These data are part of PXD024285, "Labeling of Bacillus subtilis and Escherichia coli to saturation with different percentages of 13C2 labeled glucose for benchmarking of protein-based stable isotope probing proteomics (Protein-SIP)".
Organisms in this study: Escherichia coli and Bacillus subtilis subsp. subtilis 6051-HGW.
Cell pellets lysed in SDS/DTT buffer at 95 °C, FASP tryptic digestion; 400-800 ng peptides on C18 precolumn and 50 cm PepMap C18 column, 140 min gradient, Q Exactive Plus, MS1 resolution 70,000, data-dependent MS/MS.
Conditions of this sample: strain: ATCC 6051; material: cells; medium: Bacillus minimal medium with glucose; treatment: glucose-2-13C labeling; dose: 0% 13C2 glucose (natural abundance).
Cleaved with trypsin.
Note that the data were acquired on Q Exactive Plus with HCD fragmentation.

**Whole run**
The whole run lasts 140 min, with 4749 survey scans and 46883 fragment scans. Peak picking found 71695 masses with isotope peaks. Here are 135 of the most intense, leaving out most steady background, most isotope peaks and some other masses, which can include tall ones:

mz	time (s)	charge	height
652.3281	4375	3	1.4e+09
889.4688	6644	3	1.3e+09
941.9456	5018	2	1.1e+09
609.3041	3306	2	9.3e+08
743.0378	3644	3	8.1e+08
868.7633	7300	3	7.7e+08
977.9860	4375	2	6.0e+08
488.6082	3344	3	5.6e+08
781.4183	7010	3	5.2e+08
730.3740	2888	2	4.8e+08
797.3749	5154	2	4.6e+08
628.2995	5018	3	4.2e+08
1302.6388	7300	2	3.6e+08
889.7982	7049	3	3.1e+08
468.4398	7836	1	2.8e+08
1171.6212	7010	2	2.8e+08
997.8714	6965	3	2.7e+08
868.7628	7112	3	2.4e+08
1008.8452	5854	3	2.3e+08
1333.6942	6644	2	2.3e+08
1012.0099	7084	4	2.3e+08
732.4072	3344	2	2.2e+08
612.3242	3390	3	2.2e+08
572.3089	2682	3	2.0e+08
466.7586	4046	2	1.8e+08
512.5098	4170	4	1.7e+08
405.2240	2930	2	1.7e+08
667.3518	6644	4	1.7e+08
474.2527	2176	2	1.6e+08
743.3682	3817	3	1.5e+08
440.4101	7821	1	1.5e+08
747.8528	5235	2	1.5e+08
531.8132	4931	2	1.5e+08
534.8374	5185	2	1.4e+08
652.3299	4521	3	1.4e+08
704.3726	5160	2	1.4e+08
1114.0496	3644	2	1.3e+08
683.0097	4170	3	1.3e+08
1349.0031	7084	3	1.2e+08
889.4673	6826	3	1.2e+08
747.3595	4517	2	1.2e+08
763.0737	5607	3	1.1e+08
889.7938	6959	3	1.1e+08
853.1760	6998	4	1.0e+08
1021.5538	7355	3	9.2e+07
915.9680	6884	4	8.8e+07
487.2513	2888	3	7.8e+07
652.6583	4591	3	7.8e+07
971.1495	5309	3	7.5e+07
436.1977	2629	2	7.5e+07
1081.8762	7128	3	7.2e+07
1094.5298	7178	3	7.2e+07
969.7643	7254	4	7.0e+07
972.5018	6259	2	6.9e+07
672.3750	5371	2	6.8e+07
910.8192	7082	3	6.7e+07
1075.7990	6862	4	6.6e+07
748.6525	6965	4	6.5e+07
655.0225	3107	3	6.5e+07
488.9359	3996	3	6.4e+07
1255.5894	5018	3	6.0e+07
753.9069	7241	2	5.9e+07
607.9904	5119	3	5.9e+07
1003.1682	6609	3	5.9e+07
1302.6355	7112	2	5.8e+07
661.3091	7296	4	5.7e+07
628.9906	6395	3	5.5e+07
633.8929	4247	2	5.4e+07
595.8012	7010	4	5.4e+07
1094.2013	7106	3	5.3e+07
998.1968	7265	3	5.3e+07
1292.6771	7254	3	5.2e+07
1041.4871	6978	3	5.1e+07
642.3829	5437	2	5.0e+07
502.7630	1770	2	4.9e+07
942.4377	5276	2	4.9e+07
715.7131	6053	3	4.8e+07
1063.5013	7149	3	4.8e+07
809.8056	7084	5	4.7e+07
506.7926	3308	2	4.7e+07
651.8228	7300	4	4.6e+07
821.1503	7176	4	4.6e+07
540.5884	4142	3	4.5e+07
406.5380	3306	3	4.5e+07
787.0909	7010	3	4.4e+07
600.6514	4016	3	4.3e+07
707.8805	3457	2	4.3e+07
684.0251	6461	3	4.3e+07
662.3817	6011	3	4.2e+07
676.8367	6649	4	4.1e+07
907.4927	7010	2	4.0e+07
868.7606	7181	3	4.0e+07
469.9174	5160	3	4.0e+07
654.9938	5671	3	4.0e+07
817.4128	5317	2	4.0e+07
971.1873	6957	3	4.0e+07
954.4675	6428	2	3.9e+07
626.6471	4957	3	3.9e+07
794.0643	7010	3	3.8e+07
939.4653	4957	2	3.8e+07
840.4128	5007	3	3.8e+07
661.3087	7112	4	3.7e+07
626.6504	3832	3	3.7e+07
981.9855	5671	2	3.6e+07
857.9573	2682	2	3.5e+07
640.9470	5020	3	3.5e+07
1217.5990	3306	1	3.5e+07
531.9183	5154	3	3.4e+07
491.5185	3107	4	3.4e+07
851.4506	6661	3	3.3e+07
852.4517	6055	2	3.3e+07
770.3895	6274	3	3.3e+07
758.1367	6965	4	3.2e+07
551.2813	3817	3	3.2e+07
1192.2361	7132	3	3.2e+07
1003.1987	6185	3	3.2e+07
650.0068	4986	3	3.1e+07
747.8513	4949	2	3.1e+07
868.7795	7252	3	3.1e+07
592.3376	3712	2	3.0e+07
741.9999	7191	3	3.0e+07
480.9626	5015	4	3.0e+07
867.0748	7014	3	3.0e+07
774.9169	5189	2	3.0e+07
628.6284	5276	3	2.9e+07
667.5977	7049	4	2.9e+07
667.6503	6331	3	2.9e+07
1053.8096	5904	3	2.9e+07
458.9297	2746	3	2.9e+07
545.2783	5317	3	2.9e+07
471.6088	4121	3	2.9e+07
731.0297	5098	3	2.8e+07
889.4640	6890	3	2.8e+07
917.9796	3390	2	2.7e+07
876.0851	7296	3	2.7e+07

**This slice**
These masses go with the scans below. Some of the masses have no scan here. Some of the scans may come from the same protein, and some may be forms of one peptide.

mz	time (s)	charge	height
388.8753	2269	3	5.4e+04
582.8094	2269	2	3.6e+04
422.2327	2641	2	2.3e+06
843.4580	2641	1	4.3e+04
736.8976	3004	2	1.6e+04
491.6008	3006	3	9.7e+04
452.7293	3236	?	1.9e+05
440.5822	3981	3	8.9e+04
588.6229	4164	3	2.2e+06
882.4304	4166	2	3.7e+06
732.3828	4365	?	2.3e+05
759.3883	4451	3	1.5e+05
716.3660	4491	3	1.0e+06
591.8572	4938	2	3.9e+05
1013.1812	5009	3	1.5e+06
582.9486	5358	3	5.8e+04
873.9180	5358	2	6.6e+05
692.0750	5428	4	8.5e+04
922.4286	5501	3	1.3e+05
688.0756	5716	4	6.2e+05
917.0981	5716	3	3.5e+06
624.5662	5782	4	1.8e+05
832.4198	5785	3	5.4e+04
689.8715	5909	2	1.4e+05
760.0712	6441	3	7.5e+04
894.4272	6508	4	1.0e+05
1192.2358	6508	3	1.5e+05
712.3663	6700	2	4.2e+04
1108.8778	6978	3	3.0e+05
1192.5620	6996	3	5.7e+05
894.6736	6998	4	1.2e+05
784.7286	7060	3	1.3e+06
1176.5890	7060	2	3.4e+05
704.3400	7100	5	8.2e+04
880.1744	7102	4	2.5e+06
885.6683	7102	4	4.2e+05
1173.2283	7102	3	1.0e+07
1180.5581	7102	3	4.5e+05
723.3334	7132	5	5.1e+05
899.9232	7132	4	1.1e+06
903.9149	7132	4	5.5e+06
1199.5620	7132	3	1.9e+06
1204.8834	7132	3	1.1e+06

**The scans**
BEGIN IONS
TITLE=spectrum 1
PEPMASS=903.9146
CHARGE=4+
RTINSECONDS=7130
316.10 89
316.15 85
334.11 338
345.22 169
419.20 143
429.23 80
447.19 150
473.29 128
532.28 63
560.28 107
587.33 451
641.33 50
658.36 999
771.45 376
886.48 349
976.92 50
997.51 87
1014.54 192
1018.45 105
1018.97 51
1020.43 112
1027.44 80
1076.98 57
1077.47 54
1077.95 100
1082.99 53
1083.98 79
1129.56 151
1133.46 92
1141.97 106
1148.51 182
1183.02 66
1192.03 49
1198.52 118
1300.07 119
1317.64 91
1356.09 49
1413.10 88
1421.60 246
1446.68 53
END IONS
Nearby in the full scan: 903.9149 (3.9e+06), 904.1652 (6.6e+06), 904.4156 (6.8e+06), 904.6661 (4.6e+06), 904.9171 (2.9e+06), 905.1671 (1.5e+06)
Candidate: MSDLLQDVNQQLDQTANTLESTDQDIANQIRG with a calcium ion in place of two protons (+37.947 Da) (unlocalised) (confidence 40%) or something unlisted (confidence 60%)
Protein: Protein YukE (yukE, C0SP85), if the peptide is right
What each peak is: 658.36: y6, 587.33: y5, 771.45: y7, 886.48: y8, 334.11: b3, 1014.54: y9, 345.22: y3, 1129.56: y10, 447.19: b4, 419.20: a4, 473.29: y4, 560.28: b5, 1317.64: y12, 316.10: b3-H2O, 997.51: y9-NH3, 316.15: internal SDL, 429.23: internal SDLL, 532.28: a5, 1446.68: y13, 641.33: y6-NH3

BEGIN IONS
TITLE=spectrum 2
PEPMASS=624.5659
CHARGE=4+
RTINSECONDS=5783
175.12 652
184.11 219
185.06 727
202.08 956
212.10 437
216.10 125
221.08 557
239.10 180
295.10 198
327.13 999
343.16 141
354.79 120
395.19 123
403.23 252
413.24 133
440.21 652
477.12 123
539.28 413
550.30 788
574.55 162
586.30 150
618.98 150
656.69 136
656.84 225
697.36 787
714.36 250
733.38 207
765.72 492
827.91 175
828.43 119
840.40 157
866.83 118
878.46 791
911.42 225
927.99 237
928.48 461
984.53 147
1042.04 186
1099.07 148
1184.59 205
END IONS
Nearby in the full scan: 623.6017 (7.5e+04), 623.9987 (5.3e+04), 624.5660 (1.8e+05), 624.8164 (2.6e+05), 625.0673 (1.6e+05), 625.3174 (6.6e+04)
Candidate: SNPNDLVTNIDKETEKFFIDR (confidence 99%)
Protein: Inositol-1-monophosphatase (suhB, Q45499)
What each peak is: 327.13: internal PND, 202.08: b2, 878.46: y14^2+, 550.30: y4, 697.36: y5, 185.06: b2-NH3, 440.21: internal PNDL, 175.12: y1, 928.48: y15^2+ isotope, 212.10: internal NP, 539.28: internal PNDLV, 403.23: y3, 714.36: y11^2+, 927.99: y15^2+, 656.84: y10^2+, 184.11: internal NP-CO, 1184.59: y9, 1042.04: y17^2+, 827.91: y13^2+, 618.98: y15^3+, 1099.07: y18^2+, 984.53: y16^2+, 343.16: internal NDL, 656.69: y16^3+, 413.24: y6^2+, 216.10: internal TN

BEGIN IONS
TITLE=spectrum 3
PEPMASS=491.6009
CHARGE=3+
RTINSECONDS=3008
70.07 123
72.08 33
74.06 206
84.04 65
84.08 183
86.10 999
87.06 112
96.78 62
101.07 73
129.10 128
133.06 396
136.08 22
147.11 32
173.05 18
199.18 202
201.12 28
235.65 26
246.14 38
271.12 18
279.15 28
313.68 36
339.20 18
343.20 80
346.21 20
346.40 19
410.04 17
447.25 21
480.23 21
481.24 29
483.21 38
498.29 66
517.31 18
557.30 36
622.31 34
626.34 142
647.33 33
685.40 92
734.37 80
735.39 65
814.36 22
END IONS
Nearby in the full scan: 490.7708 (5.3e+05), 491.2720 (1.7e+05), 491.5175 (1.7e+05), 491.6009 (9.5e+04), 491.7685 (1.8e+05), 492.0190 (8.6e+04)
Candidate: MRPLQISAETAQK (confidence 99%)
Protein: Uncharacterized protein YycC (yycC, P37481)
What each peak is: 86.10: immonium L/I, 74.06: y1^2+, 84.08: immonium K-NH3, 626.34: b5, 129.10: y1-H2O, 70.07: immonium P, 734.37: y7, 101.07: immonium Q, 498.29: b4, 84.04: immonium E-H2O, 313.68: b5^2+, 647.33: y6, 147.11: y1, 201.12: internal IS, 447.25: y4, 346.21: y3, 339.20: internal PLQ, 271.12: b2-NH3

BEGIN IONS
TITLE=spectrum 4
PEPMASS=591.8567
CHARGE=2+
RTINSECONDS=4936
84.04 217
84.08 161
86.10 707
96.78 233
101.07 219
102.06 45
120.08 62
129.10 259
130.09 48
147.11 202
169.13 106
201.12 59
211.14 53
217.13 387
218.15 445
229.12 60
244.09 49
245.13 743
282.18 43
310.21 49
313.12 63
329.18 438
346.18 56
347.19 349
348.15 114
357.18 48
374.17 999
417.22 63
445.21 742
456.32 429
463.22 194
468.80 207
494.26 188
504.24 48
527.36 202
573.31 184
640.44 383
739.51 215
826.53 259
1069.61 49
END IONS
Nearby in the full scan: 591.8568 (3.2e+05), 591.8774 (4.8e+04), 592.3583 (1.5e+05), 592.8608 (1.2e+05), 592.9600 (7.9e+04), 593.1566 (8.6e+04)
Candidate: IDQSVLAPLVK (confidence 99%)
Protein: Inositol-1-monophosphatase (suhB, Q45499)
What each peak is: 86.10: immonium L/I, 329.18: a3, 456.32: y4, 640.44: y6, 129.10: y1-H2O, 826.53: y8, 101.07: immonium Q, 84.04: immonium Q-NH3, 739.51: y7, 468.80: y9-H2O^2+, 527.36: y5, 147.11: y1, 84.08: immonium K-NH3, 229.12: b2, 201.12: a2, 310.21: internal PLV, 130.09: y1-NH3, 357.18: b3, 282.18: internal LAP

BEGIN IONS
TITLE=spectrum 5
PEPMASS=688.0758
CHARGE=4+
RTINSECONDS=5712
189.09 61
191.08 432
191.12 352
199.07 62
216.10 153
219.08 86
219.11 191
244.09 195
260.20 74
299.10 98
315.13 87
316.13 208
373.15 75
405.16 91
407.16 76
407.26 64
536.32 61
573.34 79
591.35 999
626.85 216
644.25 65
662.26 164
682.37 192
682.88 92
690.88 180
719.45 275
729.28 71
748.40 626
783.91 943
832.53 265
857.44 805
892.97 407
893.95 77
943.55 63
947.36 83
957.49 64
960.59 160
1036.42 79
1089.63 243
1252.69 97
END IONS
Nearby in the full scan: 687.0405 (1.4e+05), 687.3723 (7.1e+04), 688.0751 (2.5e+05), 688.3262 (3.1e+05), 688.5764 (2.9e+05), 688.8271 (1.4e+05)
Candidate: SMWEGASSEAFADQYEQLKPSFIK (confidence 99%)
Protein: Protein YukE (yukE, C0SP85)
What each peak is: 591.35: y5, 783.91: y13^2+, 857.44: y14^2+, 748.40: y12^2+, 191.08: a2, 892.97: y15^2+, 191.12: internal AF-CO, 719.45: y6, 832.53: y7, 1089.63: y9, 626.85: y10^2+, 316.13: internal WE, 244.09: internal DQ, 682.37: y11-NH3^2+, 219.11: internal AF, 690.88: y11^2+, 662.26: b6, 960.59: y8, 1252.69: y10, 405.16: b3, 315.13: internal ADQ, 219.08: b2, 947.36: b9-H2O, 573.34: y5-H2O, 407.16: internal DQY, 373.15: internal WEG, 260.20: y2, 644.25: b6-H2O, 957.49: y16^2+, 407.26: y3, 943.55: y8-NH3, 536.32: y9-H2O^2+

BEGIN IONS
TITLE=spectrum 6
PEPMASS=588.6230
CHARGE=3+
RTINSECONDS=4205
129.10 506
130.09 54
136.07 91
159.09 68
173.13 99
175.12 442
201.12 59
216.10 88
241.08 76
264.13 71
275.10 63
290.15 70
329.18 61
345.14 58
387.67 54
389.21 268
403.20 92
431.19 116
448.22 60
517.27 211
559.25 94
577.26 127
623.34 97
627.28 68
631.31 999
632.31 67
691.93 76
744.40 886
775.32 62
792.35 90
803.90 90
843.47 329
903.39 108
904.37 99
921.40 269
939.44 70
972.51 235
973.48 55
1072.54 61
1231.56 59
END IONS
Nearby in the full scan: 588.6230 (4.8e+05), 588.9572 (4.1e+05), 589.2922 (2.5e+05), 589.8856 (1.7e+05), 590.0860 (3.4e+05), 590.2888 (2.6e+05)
Candidate: QYGVESQEVLNQVDR (confidence 99%)
Protein: Protein YukE (yukE, C0SP85)
What each peak is: 631.31: y5, 744.40: y6, 175.12: y1, 843.47: y7, 921.40: b8, 389.21: y3, 972.51: y8, 517.27: y4, 577.26: b5, 431.19: b4-NH3, 903.39: b8-H2O, 904.37: b8-NH3, 559.25: b5-H2O, 136.07: immonium Y, 792.35: b7, 216.10: internal SQ, 264.13: a2, 290.15: y2, 275.10: b2-NH3, 775.32: b7-NH3, 448.22: b4, 345.14: internal ESQ

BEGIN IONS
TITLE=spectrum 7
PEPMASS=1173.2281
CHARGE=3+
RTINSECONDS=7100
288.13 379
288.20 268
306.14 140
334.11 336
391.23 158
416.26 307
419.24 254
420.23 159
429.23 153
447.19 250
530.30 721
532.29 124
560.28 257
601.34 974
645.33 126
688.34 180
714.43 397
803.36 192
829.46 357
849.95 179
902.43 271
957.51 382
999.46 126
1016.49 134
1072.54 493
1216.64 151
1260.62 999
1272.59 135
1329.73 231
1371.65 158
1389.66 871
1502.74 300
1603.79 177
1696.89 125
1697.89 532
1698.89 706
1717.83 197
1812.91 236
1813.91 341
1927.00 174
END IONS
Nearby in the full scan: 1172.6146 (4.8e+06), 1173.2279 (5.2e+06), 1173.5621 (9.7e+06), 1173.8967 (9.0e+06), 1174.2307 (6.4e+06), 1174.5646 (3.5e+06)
Candidate: MSDLLQDVNQQLDQTANTLESTDQDIANQIR (confidence 99%)
Protein: Protein YukE (yukE, C0SP85)
What each peak is: 1260.62: y11, 601.34: y5, 1389.66: y12, 530.30: y4, 1072.54: y9, 714.43: y6, 957.51: y8, 829.46: y7, 334.11: b3, 416.26: y3, 1502.74: y13, 902.43: b8, 288.20: y2, 560.28: b5, 447.19: b4, 1717.83: y15, 803.36: b7, 688.34: b6, 1603.79: y14, 1371.65: y12-H2O, 429.23: internal SDLL, 1272.59: b11

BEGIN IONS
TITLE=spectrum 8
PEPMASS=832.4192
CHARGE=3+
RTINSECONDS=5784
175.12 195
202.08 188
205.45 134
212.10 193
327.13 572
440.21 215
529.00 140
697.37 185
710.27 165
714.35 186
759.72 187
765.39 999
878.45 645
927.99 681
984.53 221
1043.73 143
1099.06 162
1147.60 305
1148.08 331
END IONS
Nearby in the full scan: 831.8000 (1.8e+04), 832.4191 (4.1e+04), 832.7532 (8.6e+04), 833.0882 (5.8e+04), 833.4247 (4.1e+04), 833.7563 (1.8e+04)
The same neutral mass as scan 2, at another charge and at about the same time. Recurring here: that scan's b2, y1, y5, y11^2+, y14^2+, y15^2+, y16^2+ and y18^2+.
Candidate: SNPNDLVTNIDKETEKFFIDR (confidence 90%)
Protein: Inositol-1-monophosphatase (suhB, Q45499)
What each peak is: 765.39: y19^3+, 927.99: y15^2+, 878.45: y14^2+, 327.13: internal PND, 1147.60: y19^2+, 984.53: y16^2+, 440.21: internal PNDL, 175.12: y1, 212.10: internal NP, 202.08: b2, 714.35: y11^2+, 697.37: y5, 1099.06: y18^2+

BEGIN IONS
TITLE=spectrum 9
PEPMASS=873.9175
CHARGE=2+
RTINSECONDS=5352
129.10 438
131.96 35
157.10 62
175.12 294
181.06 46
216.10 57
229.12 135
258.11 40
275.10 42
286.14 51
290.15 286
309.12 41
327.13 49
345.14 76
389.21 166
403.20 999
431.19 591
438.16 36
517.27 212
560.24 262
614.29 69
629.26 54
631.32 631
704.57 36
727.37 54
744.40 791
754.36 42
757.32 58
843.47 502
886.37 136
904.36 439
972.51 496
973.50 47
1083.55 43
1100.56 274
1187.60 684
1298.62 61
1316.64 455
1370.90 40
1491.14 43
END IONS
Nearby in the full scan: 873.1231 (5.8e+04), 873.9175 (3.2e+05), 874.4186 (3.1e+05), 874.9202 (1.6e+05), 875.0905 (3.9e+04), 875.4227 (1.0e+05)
Relative to scan 6, this peptide measures about 17.03 Da lighter. The peaks in common include scan 6's y1, y2, y3, y4, y5, y6, y7 and y8. Shifted by that mass: that scan's b4 to 431.19, b5 to 560.24, b8 to 904.36.
Candidate: (pyro)-QYGVESQEVLNQVDR (confidence 99%)
Protein: Protein YukE (yukE, C0SP85)
What each peak is: 403.20: a4, 744.40: y6, 1187.60: y10, 631.32: y5, 431.19: b4, 843.47: y7, 972.51: y8, 1316.64: y11, 904.36: b8, 129.10: internal GV-CO, 175.12: y1, 290.15: y2, 1100.56: y9, 560.24: b5, 517.27: y4, 389.21: y3, 886.37: b8-H2O, 229.12: internal VE, 345.14: internal ESQ, 614.29: y5-NH3, 157.10: internal GV, 1298.62: y11-H2O, 757.32: b7-H2O, 216.10: internal SQ, 727.37: y6-NH3, 629.26: b6-H2O, 286.14: internal GVE, 327.13: internal ESQ-H2O, 1083.55: y9-NH3, 275.10: b2, 258.11: internal QE

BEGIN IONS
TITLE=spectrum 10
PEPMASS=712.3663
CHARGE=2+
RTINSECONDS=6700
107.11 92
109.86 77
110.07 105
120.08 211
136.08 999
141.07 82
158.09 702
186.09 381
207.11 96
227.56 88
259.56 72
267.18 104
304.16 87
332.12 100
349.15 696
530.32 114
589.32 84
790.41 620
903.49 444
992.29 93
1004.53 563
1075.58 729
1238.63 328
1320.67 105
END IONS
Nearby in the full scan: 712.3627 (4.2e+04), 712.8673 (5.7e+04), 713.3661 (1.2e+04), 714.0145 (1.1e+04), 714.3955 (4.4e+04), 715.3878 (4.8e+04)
Candidate: NAYATIMELLER (confidence 99%)
Protein: Glutamate 5-kinase 1 (proB, P39820)
What each peak is: 136.08: immonium Y, 1075.58: y9, 158.09: a2, 349.15: b3, 790.41: y6, 1004.53: y8, 903.49: y7, 186.09: b2, 1238.63: y10, 530.32: y4, 332.12: b3-NH3, 304.16: y2

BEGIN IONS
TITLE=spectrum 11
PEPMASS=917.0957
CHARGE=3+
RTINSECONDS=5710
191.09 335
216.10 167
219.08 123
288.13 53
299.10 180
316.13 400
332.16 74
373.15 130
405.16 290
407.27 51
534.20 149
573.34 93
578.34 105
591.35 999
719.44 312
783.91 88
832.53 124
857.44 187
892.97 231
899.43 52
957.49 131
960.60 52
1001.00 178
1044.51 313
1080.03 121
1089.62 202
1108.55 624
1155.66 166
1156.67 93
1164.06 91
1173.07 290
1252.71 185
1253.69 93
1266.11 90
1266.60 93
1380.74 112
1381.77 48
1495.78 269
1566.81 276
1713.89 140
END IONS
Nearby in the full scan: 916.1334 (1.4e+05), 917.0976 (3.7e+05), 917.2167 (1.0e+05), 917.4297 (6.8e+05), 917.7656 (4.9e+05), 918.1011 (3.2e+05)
Same neutral mass as scan 5, at another charge and at about the same time. Shared peaks include that scan's y7, y8, y9, y10, y13^2+, y14^2+, y15^2+ and y16^2+.
Candidate: SMWEGASSEAFADQYEQLKPSFIK (confidence 99%)
Protein: Protein YukE (yukE, C0SP85)
What each peak is: 591.35: y5, 1108.55: y20^2+, 316.13: internal WE, 191.09: a2, 1044.51: y18^2+, 719.44: y6, 1173.07: y21^2+, 405.16: b3, 1566.81: y13, 1495.78: y12, 892.97: y15^2+, 1089.62: y9, 857.44: y14^2+, 1252.71: y10, 1001.00: y17^2+, 534.20: b4, 1713.89: y14, 957.49: y16^2+, 373.15: internal WEG, 832.53: y7, 219.08: b2, 1080.03: y19^2+, 1380.74: y11, 573.34: y5-H2O, 1164.06: y21-H2O^2+, 1266.11: y22^2+, 783.91: y13^2+, 288.13: internal WE-CO, 960.60: y8, 407.27: y3

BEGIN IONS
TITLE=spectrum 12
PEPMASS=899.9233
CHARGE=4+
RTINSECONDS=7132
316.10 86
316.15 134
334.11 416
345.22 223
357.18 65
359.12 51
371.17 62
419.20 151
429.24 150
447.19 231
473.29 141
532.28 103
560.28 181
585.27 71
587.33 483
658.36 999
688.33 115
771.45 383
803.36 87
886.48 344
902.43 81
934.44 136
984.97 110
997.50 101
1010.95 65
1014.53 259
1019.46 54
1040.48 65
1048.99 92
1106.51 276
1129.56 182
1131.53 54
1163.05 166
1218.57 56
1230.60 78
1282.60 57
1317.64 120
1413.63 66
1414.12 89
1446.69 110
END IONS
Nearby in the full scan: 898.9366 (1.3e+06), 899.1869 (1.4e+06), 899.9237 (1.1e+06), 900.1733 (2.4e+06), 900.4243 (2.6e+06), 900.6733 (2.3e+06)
Relative to scan 7, this peptide measures about 79.00 Da heavier. Shared peaks include that scan's b3, b4, b5, b6, b7 and b8.
Candidate: MSDLLQDVNQQLDQTANTLESTDQDIANQIRG and a sodium ion in place of a proton (+21.982 Da), position not fixed by the fragments (confidence 90%)
Protein: Protein YukE (yukE, C0SP85)
What each peak is: 658.36: y6, 587.33: y5, 334.11: b3, 771.45: y7, 886.48: y8, 1106.51: y20^2+, 1014.53: y9, 447.19: b4, 345.22: y3, 1129.56: y10, 560.28: b5, 1163.05: y21^2+, 419.20: a4, 429.24: internal SDLL, 473.29: y4, 934.44: y17^2+, 316.15: internal SDL, 1317.64: y12, 688.33: b6, 984.97: y18^2+, 532.28: a5, 997.50: y9-NH3, 1048.99: y19^2+, 803.36: b7, 316.10: b3-H2O, 902.43: b8, 1230.60: y11, 1040.48: y19-NH3^2+, 357.18: internal LQD, 371.17: internal NQQ, 1282.60: y23-NH3^2+, 1218.57: y22-NH3^2+, 359.12: internal DQD

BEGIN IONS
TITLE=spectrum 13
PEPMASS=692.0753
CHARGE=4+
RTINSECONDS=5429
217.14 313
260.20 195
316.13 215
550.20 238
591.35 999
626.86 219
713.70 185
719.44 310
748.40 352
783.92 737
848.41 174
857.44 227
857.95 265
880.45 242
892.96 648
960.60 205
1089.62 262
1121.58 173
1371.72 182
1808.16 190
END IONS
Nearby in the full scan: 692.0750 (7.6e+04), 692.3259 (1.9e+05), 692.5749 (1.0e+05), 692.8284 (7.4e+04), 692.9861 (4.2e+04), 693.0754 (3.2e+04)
Compared with scan 5, the neutral mass is about 16.00 Da heavier. Shared peaks include scan 5's y6, y8, y9, y10^2+, y12^2+, y13^2+, y14^2+ and y15^2+.
Candidate: SM(ox)WEGASSEAFADQYEQLKPSFIK (confidence 90%)
Protein: Protein YukE (yukE, C0SP85)
What each peak is: 591.35: y5, 783.92: y13^2+, 892.96: y15^2+, 748.40: y12^2+, 719.44: y6, 1089.62: y9, 550.20: b4, 857.44: y14^2+, 626.86: y10^2+, 316.13: internal WE, 960.60: y8, 260.20: y2

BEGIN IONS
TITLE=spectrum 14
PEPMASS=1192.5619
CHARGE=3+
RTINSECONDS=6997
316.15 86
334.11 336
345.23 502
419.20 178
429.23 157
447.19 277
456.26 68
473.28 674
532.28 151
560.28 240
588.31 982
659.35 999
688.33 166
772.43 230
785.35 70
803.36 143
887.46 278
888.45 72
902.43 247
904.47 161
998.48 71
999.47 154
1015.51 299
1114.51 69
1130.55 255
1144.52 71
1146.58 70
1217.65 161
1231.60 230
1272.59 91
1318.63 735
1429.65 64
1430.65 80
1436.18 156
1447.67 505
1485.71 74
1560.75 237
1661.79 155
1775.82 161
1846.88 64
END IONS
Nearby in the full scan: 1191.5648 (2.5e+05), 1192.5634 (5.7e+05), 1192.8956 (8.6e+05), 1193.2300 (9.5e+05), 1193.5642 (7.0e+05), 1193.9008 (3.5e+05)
Against scan 12, the neutral mass is about 21.00 Da lighter. Recurring here: that scan's b3, b4, b5, b6, b7, b8, y3 and y4.
Candidate: MSDLLQDVNQQLDQTANTLESTDQDIAN(deam)QIRG (confidence 98%)
Protein: Protein YukE (yukE, C0SP85)
What each peak is: 659.35: y6, 588.31: y5, 1318.63: y12, 473.28: y4, 1447.67: y13, 345.23: y3, 334.11: b3, 1015.51: y9, 887.46: y8, 447.19: b4, 1130.55: y10, 902.43: b8, 560.28: b5, 1560.75: y14, 772.43: y7, 1231.60: y11, 419.20: a4, 688.33: b6, 1775.82: y16, 429.23: internal SDLL, 1436.18: y26-NH3^2+, 1661.79: y15, 532.28: a5, 803.36: b7, 1272.59: b11, 316.15: internal SDL, 1430.65: y13-NH3, 1144.52: b10, 998.48: y9-NH3, 785.35: b7-H2O, 456.26: y4-NH3, 1846.88: y17, 1429.65: y13-H2O

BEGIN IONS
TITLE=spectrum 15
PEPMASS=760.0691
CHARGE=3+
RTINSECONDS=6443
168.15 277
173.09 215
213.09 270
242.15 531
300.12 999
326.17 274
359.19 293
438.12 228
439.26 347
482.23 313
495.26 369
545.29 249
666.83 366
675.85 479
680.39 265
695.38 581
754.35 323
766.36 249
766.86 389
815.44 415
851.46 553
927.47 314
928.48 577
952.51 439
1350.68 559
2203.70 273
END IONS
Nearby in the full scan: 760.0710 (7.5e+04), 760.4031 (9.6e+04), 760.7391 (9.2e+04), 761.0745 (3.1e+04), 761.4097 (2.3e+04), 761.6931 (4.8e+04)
Candidate: IQFTPDLLPSDVTGVSIYNAK (confidence 90%)
Protein: Uncharacterized protein YeaC (yeaC, P94474)
What each peak is: 300.12: internal PSD, 695.38: y6, 1350.68: y13, 851.46: y8, 242.15: b2, 675.85: y13^2+, 952.51: y9, 815.44: b7, 495.26: y4, 439.26: internal PDLL, 326.17: internal PDL

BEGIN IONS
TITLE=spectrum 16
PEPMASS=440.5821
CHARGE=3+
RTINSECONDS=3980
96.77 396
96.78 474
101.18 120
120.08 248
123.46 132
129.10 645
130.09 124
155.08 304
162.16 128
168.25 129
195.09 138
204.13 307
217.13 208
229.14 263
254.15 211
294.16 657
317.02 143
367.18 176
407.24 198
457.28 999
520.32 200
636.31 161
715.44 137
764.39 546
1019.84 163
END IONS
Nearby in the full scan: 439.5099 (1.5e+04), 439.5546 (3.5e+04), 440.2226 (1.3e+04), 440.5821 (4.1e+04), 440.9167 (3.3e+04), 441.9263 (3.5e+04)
Candidate: GHVLLEDVPGVGK (confidence 99%)
Protein: Uncharacterized protein YeaC (yeaC, P94474)
What each peak is: 457.28: y5, 294.16: b3, 129.10: y1-H2O, 764.39: b7, 204.13: y2, 155.08: internal PG, 229.14: y5^2+, 254.15: internal VPG, 520.32: b5, 407.24: b4, 195.09: b2, 130.09: y1-NH3

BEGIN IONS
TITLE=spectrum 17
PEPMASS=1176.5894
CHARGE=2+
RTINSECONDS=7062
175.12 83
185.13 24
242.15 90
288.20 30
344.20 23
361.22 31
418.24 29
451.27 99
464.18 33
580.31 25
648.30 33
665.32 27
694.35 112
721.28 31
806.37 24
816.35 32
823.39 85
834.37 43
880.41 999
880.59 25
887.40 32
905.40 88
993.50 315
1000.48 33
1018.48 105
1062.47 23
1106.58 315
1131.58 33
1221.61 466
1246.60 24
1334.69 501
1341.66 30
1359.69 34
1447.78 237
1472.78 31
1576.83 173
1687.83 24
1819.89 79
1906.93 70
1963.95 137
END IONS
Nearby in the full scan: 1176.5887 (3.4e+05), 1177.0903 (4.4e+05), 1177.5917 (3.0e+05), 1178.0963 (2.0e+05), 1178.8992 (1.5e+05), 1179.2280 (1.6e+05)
Candidate: ALGFGSDQEILDLIGENEYLR (confidence 99%)
Protein: DNA-directed RNA polymerase subunit beta (rpoB, P37870)
What each peak is: 880.41: y7, 1334.69: y11, 1221.61: y10, 1106.58: y9, 993.50: y8, 1447.78: y12, 1576.83: y13, 1963.95: y17, 694.35: y5, 1018.48: b10, 451.27: y3, 242.15: b3, 905.40: b9, 823.39: y6, 175.12: y1, 1819.89: y15, 1906.93: y16, 1359.69: b13, 648.30: b7, 1131.58: b11, 1000.48: b10-H2O, 887.40: b9-H2O, 1472.78: b14, 1341.66: b13-H2O, 288.20: y2, 580.31: y4, 1687.83: y14-NH3, 1246.60: b12, 806.37: y6-NH3, 185.13: b2

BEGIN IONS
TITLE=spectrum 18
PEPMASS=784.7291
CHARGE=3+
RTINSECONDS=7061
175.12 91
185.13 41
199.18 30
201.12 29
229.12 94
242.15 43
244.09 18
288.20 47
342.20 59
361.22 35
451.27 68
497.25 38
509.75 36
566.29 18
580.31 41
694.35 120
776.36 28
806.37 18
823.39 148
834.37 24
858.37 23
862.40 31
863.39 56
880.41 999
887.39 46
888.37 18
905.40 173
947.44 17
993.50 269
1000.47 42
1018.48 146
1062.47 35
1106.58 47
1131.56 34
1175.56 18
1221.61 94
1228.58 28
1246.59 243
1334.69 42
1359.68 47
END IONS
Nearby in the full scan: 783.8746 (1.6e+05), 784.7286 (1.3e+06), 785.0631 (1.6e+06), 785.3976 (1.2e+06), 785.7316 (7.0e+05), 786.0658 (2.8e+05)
The same neutral mass as scan 17, in a different charge state and at about the same time. Shared peaks include that scan's y4, y5, y6, y7, y8, y9, y10 and y11.
Candidate: ALGFGSDQEILDLIGENEYLR (confidence 99%)
Protein: DNA-directed RNA polymerase subunit beta (rpoB, P37870)
What each peak is: 880.41: y7, 993.50: y8, 1246.59: b12, 905.40: b9, 823.39: y6, 1018.48: b10, 694.35: y5, 229.12: internal LD, 1221.61: y10, 175.12: y1, 451.27: y3, 342.20: internal ILD, 863.39: y7-NH3, 1359.68: b13, 1106.58: y9, 288.20: y2, 887.39: b9-H2O, 242.15: b3, 1000.47: b10-H2O, 1334.69: y11, 580.31: y4, 185.13: b2, 497.25: y8^2+, 1131.56: b11, 862.40: y7-H2O, 201.12: internal LD-CO, 776.36: b8, 1228.58: b12-H2O, 244.09: internal DQ, 888.37: b9-NH3, 806.37: y6-NH3

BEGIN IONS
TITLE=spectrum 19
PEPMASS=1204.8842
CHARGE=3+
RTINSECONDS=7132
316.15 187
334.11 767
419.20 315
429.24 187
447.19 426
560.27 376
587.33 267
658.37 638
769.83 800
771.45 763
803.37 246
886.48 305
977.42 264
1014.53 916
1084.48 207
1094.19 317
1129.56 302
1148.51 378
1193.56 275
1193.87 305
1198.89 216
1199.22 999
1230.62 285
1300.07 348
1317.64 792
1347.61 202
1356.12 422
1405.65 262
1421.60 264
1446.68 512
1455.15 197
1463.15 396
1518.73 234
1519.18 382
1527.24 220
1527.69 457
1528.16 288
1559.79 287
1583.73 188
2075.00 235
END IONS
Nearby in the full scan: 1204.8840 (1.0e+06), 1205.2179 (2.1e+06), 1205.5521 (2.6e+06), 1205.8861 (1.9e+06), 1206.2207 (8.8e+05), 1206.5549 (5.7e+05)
Against scan 12, the neutral mass is about 15.97 Da heavier. Shared peaks include scan 12's y5, y6, y7, y8, y9, y10, y11 and y12.
Candidate: MSDLLQDVNQQLDQTANTLESTDQDIANQIRG and a calcium ion in place of two protons (+37.947 Da), position not fixed by the fragments (confidence 90%)
Protein: Protein YukE (yukE, C0SP85)
What each peak is: 1199.22: precursor-NH3^3+, 1014.53: y9, 1317.64: y12, 334.11: b3, 771.45: y7, 658.37: y6, 1446.68: y13, 447.19: b4, 1356.12: y24^2+, 1463.15: y26^2+, 560.27: b5, 419.20: a4, 886.48: y8, 1129.56: y10, 1230.62: y11, 587.33: y5, 1405.65: y25^2+, 803.37: b7, 2075.00: y19, 1198.89: precursor-H2O^3+, 1347.61: y24-NH3^2+, 1583.73: y28^2+, 429.24: internal SDLL, 316.15: internal SDL

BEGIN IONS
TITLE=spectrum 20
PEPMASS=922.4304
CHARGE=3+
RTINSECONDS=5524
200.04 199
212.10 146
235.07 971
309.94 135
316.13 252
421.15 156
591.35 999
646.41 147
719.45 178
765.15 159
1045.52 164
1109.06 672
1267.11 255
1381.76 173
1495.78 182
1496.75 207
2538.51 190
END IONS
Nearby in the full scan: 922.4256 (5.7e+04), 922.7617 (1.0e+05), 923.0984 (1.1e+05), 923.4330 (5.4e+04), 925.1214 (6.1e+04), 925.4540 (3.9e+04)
Relative to scan 5, the neutral mass is about 16.00 Da heavier. Recurring here: that scan's y5 and y6. Shifted by that mass: scan 5's b2 to 235.07, b3 to 421.15.
Candidate: SM(ox)WEGASSEAFADQYEQLKPSFIK (confidence 60%) or something unlisted (confidence 40%)
Protein: Protein YukE (yukE, C0SP85), if the peptide is right
What each peak is: 591.35: y5, 235.07: b2, 316.13: internal WE, 1495.78: y12, 719.45: y6, 421.15: b3

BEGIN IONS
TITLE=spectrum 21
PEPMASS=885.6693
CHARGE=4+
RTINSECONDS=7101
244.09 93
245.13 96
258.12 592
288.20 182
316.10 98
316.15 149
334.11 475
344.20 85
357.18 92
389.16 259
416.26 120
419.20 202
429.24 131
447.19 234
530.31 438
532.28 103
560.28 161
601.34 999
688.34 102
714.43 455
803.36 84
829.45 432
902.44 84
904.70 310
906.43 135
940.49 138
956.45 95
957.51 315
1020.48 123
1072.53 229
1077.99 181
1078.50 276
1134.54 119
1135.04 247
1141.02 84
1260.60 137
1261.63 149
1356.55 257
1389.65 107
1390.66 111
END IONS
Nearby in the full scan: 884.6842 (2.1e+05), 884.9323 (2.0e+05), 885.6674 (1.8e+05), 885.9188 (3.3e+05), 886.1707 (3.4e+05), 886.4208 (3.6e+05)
Relative to scan 7, this peptide measures about 21.99 Da heavier. Recurring here: that scan's y2, y3, y4, y5, y6, y7, y8 and y9.
Candidate: MSDLLQDVNQQLDQTANTLESTDQDIANQIR + a sodium ion in place of a proton (+21.982 Da) (site open) (confidence 90%)
Protein: Protein YukE (yukE, C0SP85)
What each peak is: 601.34: y5, 334.11: b3, 714.43: y6, 530.31: y4, 829.45: y7, 957.51: y8, 1078.50: y19^2+ isotope, 1135.04: y20^2+ isotope, 447.19: b4, 1072.53: y9, 419.20: a4, 288.20: y2, 1077.99: y19^2+, 560.28: b5, 316.15: internal SDL, 940.49: y8-NH3, 429.24: internal SDLL, 1020.48: y18^2+, 416.26: y3, 1134.54: y20^2+, 532.28: a5, 688.34: b6, 316.10: b3-H2O, 956.45: y17^2+, 244.09: internal QD, 803.36: b7, 902.44: b8

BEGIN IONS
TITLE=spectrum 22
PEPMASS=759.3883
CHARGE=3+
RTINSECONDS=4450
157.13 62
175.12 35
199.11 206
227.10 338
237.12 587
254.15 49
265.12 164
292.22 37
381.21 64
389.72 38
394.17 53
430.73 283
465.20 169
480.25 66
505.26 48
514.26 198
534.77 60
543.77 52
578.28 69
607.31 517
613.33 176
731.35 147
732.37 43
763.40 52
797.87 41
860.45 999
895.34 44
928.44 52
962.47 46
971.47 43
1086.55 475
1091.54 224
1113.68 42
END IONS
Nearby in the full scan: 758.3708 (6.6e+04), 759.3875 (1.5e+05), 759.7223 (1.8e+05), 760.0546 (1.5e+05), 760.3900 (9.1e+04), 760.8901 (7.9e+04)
Candidate: TYEAIVKGDNVPEPGVPESFK (confidence 99%)
Protein: DNA-directed RNA polymerase subunit beta (rpoB, P37870)
What each peak is: 860.45: y8, 237.12: a2, 607.31: y5, 1086.55: y10, 227.10: internal PE, 430.73: y8^2+, 1091.54: b10, 199.11: internal PE-CO, 465.20: b4, 265.12: b2, 578.28: b5, 480.25: b9-H2O^2+, 381.21: y3, 534.77: y10-H2O^2+, 394.17: b3, 763.40: y7, 543.77: y10^2+, 254.15: internal PGV, 971.47: y9-H2O

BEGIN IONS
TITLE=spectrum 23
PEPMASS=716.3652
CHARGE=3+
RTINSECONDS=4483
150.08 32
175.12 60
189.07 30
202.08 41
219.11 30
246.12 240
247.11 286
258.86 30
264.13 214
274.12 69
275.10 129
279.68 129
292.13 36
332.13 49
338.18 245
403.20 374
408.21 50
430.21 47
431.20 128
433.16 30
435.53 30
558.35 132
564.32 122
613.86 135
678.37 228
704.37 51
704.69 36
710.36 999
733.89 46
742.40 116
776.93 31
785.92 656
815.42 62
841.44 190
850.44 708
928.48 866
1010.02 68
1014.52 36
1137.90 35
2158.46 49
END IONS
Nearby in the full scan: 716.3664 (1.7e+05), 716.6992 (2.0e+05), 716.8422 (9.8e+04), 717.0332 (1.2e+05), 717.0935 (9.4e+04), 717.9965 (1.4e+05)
Candidate: QYGVESQEVLNQVDRLNR (confidence 99%)
Protein: Protein YukE (yukE, C0SP85)
What each peak is: 710.36: precursor-H2O^3+, 928.48: y16^2+, 850.44: y14^2+, 785.92: y13^2+, 678.37: y11^2+, 264.13: a2, 841.44: y14-H2O^2+, 613.86: y10^2+, 558.35: y4, 279.68: y4^2+, 275.10: b2-NH3, 431.20: b4-NH3, 564.32: y9^2+, 742.40: y12^2+, 274.12: b2-H2O, 1010.02: y17^2+, 175.12: y1, 332.13: b3-NH3, 430.21: b4-H2O, 733.89: y12-NH3^2+, 292.13: b2

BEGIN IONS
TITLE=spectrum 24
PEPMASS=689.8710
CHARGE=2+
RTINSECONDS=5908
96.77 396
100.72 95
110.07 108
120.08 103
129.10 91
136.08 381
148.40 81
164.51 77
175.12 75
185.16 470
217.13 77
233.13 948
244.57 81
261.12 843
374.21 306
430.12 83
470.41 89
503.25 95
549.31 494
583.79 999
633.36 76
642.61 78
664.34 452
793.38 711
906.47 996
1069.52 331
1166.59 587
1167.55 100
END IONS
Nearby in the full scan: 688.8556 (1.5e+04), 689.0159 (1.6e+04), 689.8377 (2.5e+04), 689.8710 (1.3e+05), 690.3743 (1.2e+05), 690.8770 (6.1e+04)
Candidate: VLPYLEN(deam)GIGFR (confidence 99%)
Protein: DNA-directed RNA polymerase subunit beta (rpoB, P37870)
What each peak is: 583.79: y10^2+, 906.47: y8, 233.13: internal PY-CO, 261.12: internal PY, 793.38: y7, 1166.59: y10, 549.31: y5, 185.16: a2, 664.34: y6, 136.08: immonium Y, 1069.52: y9, 374.21: internal LPY, 120.08: immonium F, 503.25: internal PYLE, 175.12: y1

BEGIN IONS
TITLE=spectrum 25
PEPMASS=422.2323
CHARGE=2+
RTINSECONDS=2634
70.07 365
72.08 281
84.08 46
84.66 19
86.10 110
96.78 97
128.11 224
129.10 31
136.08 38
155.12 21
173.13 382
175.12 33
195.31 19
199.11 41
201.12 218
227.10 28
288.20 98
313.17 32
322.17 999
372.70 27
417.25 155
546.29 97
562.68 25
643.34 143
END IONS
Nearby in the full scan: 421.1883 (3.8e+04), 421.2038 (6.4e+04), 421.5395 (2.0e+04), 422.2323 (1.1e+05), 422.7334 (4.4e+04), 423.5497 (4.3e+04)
Candidate: VTPEELR (confidence 99%)
Protein: Protein YukE (yukE, C0SP85)
What each peak is: 322.17: y5^2+, 173.13: a2, 70.07: immonium P, 72.08: immonium V, 201.12: b2, 417.25: y3, 643.34: y5, 86.10: immonium L/I, 288.20: y2, 546.29: y4, 199.11: internal TP, 175.12: y1, 313.17: y5-H2O^2+, 227.10: internal PE, 372.70: y6^2+

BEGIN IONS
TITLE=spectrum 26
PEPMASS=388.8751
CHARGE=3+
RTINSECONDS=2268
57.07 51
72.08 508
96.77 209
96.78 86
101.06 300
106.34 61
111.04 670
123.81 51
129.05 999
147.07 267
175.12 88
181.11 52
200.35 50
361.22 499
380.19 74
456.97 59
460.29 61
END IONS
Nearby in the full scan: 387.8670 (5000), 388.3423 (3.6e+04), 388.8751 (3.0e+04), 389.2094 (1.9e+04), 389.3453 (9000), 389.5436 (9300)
Candidate: FRGENTVVSR (confidence 90%)
Protein: DNA-directed RNA polymerase subunit beta (rpoB, P37870)
What each peak is: 72.08: immonium V, 361.22: y3, 175.12: y1, 460.29: y4, 181.11: y3^2+

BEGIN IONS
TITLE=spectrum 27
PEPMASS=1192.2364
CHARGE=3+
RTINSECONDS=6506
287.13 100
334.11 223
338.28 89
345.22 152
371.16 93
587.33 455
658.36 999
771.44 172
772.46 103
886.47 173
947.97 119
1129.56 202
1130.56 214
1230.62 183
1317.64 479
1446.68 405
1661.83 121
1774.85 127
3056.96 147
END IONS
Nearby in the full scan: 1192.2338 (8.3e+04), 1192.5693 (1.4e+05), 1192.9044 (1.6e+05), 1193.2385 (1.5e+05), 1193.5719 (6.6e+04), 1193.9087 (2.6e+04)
Relative to scan 14, this peptide measures about 0.98 Da lighter. Recurring here: scan 14's b3 and y3. Shifted by that mass: that scan's y5 to 587.33, y6 to 658.36, y7 to 771.44, y8 to 886.47, y10 to 1129.56.
Candidate: MSDLLQDVNQQLDQTANTLESTDQDIANQIRG (confidence 90%)
Protein: Protein YukE (yukE, C0SP85)
What each peak is: 658.36: y6, 1317.64: y12, 587.33: y5, 1446.68: y13, 334.11: b3, 1130.56: y10 isotope, 1129.56: y10, 1230.62: y11, 886.47: y8, 771.44: y7, 345.22: y3, 1774.85: y16, 287.13: internal TAN, 371.16: internal NQQ

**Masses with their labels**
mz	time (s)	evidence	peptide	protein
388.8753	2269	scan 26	FRGENTVVSR	rpoB
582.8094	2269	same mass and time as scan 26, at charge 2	FRGENTVVSR	rpoB
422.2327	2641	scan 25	VTPEELR	yukE
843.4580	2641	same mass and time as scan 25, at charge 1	VTPEELR	yukE
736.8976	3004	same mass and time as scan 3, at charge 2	MRPLQISAETAQK	yycC
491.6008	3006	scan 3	MRPLQISAETAQK	yycC
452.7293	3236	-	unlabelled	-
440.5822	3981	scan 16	GHVLLEDVPGVGK	yeaC
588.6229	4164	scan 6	QYGVESQEVLNQVDR	yukE
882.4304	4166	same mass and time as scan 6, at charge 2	QYGVESQEVLNQVDR	yukE
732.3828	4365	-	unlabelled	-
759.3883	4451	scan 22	TYEAIVKGDNVPEPGVPESFK	rpoB
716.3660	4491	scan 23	QYGVESQEVLNQVDRLNR	yukE
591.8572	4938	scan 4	IDQSVLAPLVK	suhB
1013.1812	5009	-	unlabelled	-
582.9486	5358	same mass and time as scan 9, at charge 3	(pyro)-QYGVESQEVLNQVDR	yukE
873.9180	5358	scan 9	(pyro)-QYGVESQEVLNQVDR	yukE
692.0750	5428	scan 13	SM(ox)WEGASSEAFADQYEQLKPSFIK	yukE
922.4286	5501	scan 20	SM(ox)WEGASSEAFADQYEQLKPSFIK (uncertain)	yukE, if the peptide is right
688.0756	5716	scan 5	SMWEGASSEAFADQYEQLKPSFIK	yukE
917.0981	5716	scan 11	SMWEGASSEAFADQYEQLKPSFIK	yukE
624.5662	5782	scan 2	SNPNDLVTNIDKETEKFFIDR	suhB
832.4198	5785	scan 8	SNPNDLVTNIDKETEKFFIDR	suhB
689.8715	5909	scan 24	VLPYLEN(deam)GIGFR	rpoB
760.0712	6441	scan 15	IQFTPDLLPSDVTGVSIYNAK	yeaC
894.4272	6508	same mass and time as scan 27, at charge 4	MSDLLQDVNQQLDQTANTLESTDQDIANQIRG	yukE
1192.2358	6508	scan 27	MSDLLQDVNQQLDQTANTLESTDQDIANQIRG	yukE
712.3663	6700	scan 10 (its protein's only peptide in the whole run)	NAYATIMELLER	proB (rests on one peptide)
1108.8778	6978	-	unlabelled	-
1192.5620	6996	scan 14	MSDLLQDVNQQLDQTANTLESTDQDIAN(deam)QIRG	yukE
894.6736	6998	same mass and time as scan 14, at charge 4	MSDLLQDVNQQLDQTANTLESTDQDIAN(deam)QIRG	yukE
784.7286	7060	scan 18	ALGFGSDQEILDLIGENEYLR	rpoB
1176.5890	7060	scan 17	ALGFGSDQEILDLIGENEYLR	rpoB
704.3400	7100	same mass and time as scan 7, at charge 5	MSDLLQDVNQQLDQTANTLESTDQDIANQIR	yukE
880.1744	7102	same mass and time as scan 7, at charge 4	MSDLLQDVNQQLDQTANTLESTDQDIANQIR	yukE
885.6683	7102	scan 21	MSDLLQDVNQQLDQTANTLESTDQDIANQIR plus a sodium ion in place of a proton (+21.982 Da), site not determined	yukE
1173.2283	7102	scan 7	MSDLLQDVNQQLDQTANTLESTDQDIANQIR	yukE
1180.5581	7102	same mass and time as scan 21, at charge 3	MSDLLQDVNQQLDQTANTLESTDQDIANQIR with a sodium ion in place of a proton (+21.982 Da) (unlocalised)	yukE
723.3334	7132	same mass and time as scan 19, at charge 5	MSDLLQDVNQQLDQTANTLESTDQDIANQIRG + a calcium ion in place of two protons (+37.947 Da) (site open)	yukE
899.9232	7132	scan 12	MSDLLQDVNQQLDQTANTLESTDQDIANQIRG and a sodium ion in place of a proton (+21.982 Da), position not fixed by the fragments	yukE
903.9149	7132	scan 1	MSDLLQDVNQQLDQTANTLESTDQDIANQIRG, carrying a calcium ion in place of two protons (+37.947 Da) at an undetermined site (only a guess)	yukE, if the peptide is right
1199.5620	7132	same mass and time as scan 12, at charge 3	MSDLLQDVNQQLDQTANTLESTDQDIANQIRG, carrying a sodium ion in place of a proton (+21.982 Da) at an undetermined site	yukE
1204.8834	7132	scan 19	MSDLLQDVNQQLDQTANTLESTDQDIANQIRG and a calcium ion in place of two protons (+37.947 Da), position not fixed by the fragments	yukE

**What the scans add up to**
- Scans 2, 4 and 8: 2 peptides of Inositol-1-monophosphatase (suhB, Q45499). These scans cover residues 36-56 and 169-179 of its 265 residues.
- Scans 5, 6, 7, 9, 11, 12, 13, 14, 19, 21, 23, 25 and 27: 6 peptides of Protein YukE (yukE, C0SP85). These scans cover residues 7-13, 18-35 and 42-97 of its 97 residues. Scans 1 and 20 may belong here too.
- Scans 15 and 16: 2 peptides of Uncharacterized protein YeaC (yeaC, P94474). These scans cover residues 40-52 and 70-90 of its 320 residues.
- Scans 17, 18, 22, 24 and 26: 4 peptides of DNA-directed RNA polymerase subunit beta (rpoB, P37870). These scans cover residues 198-218, 318-329, 596-605 and 1109-1129 of its 1193 residues.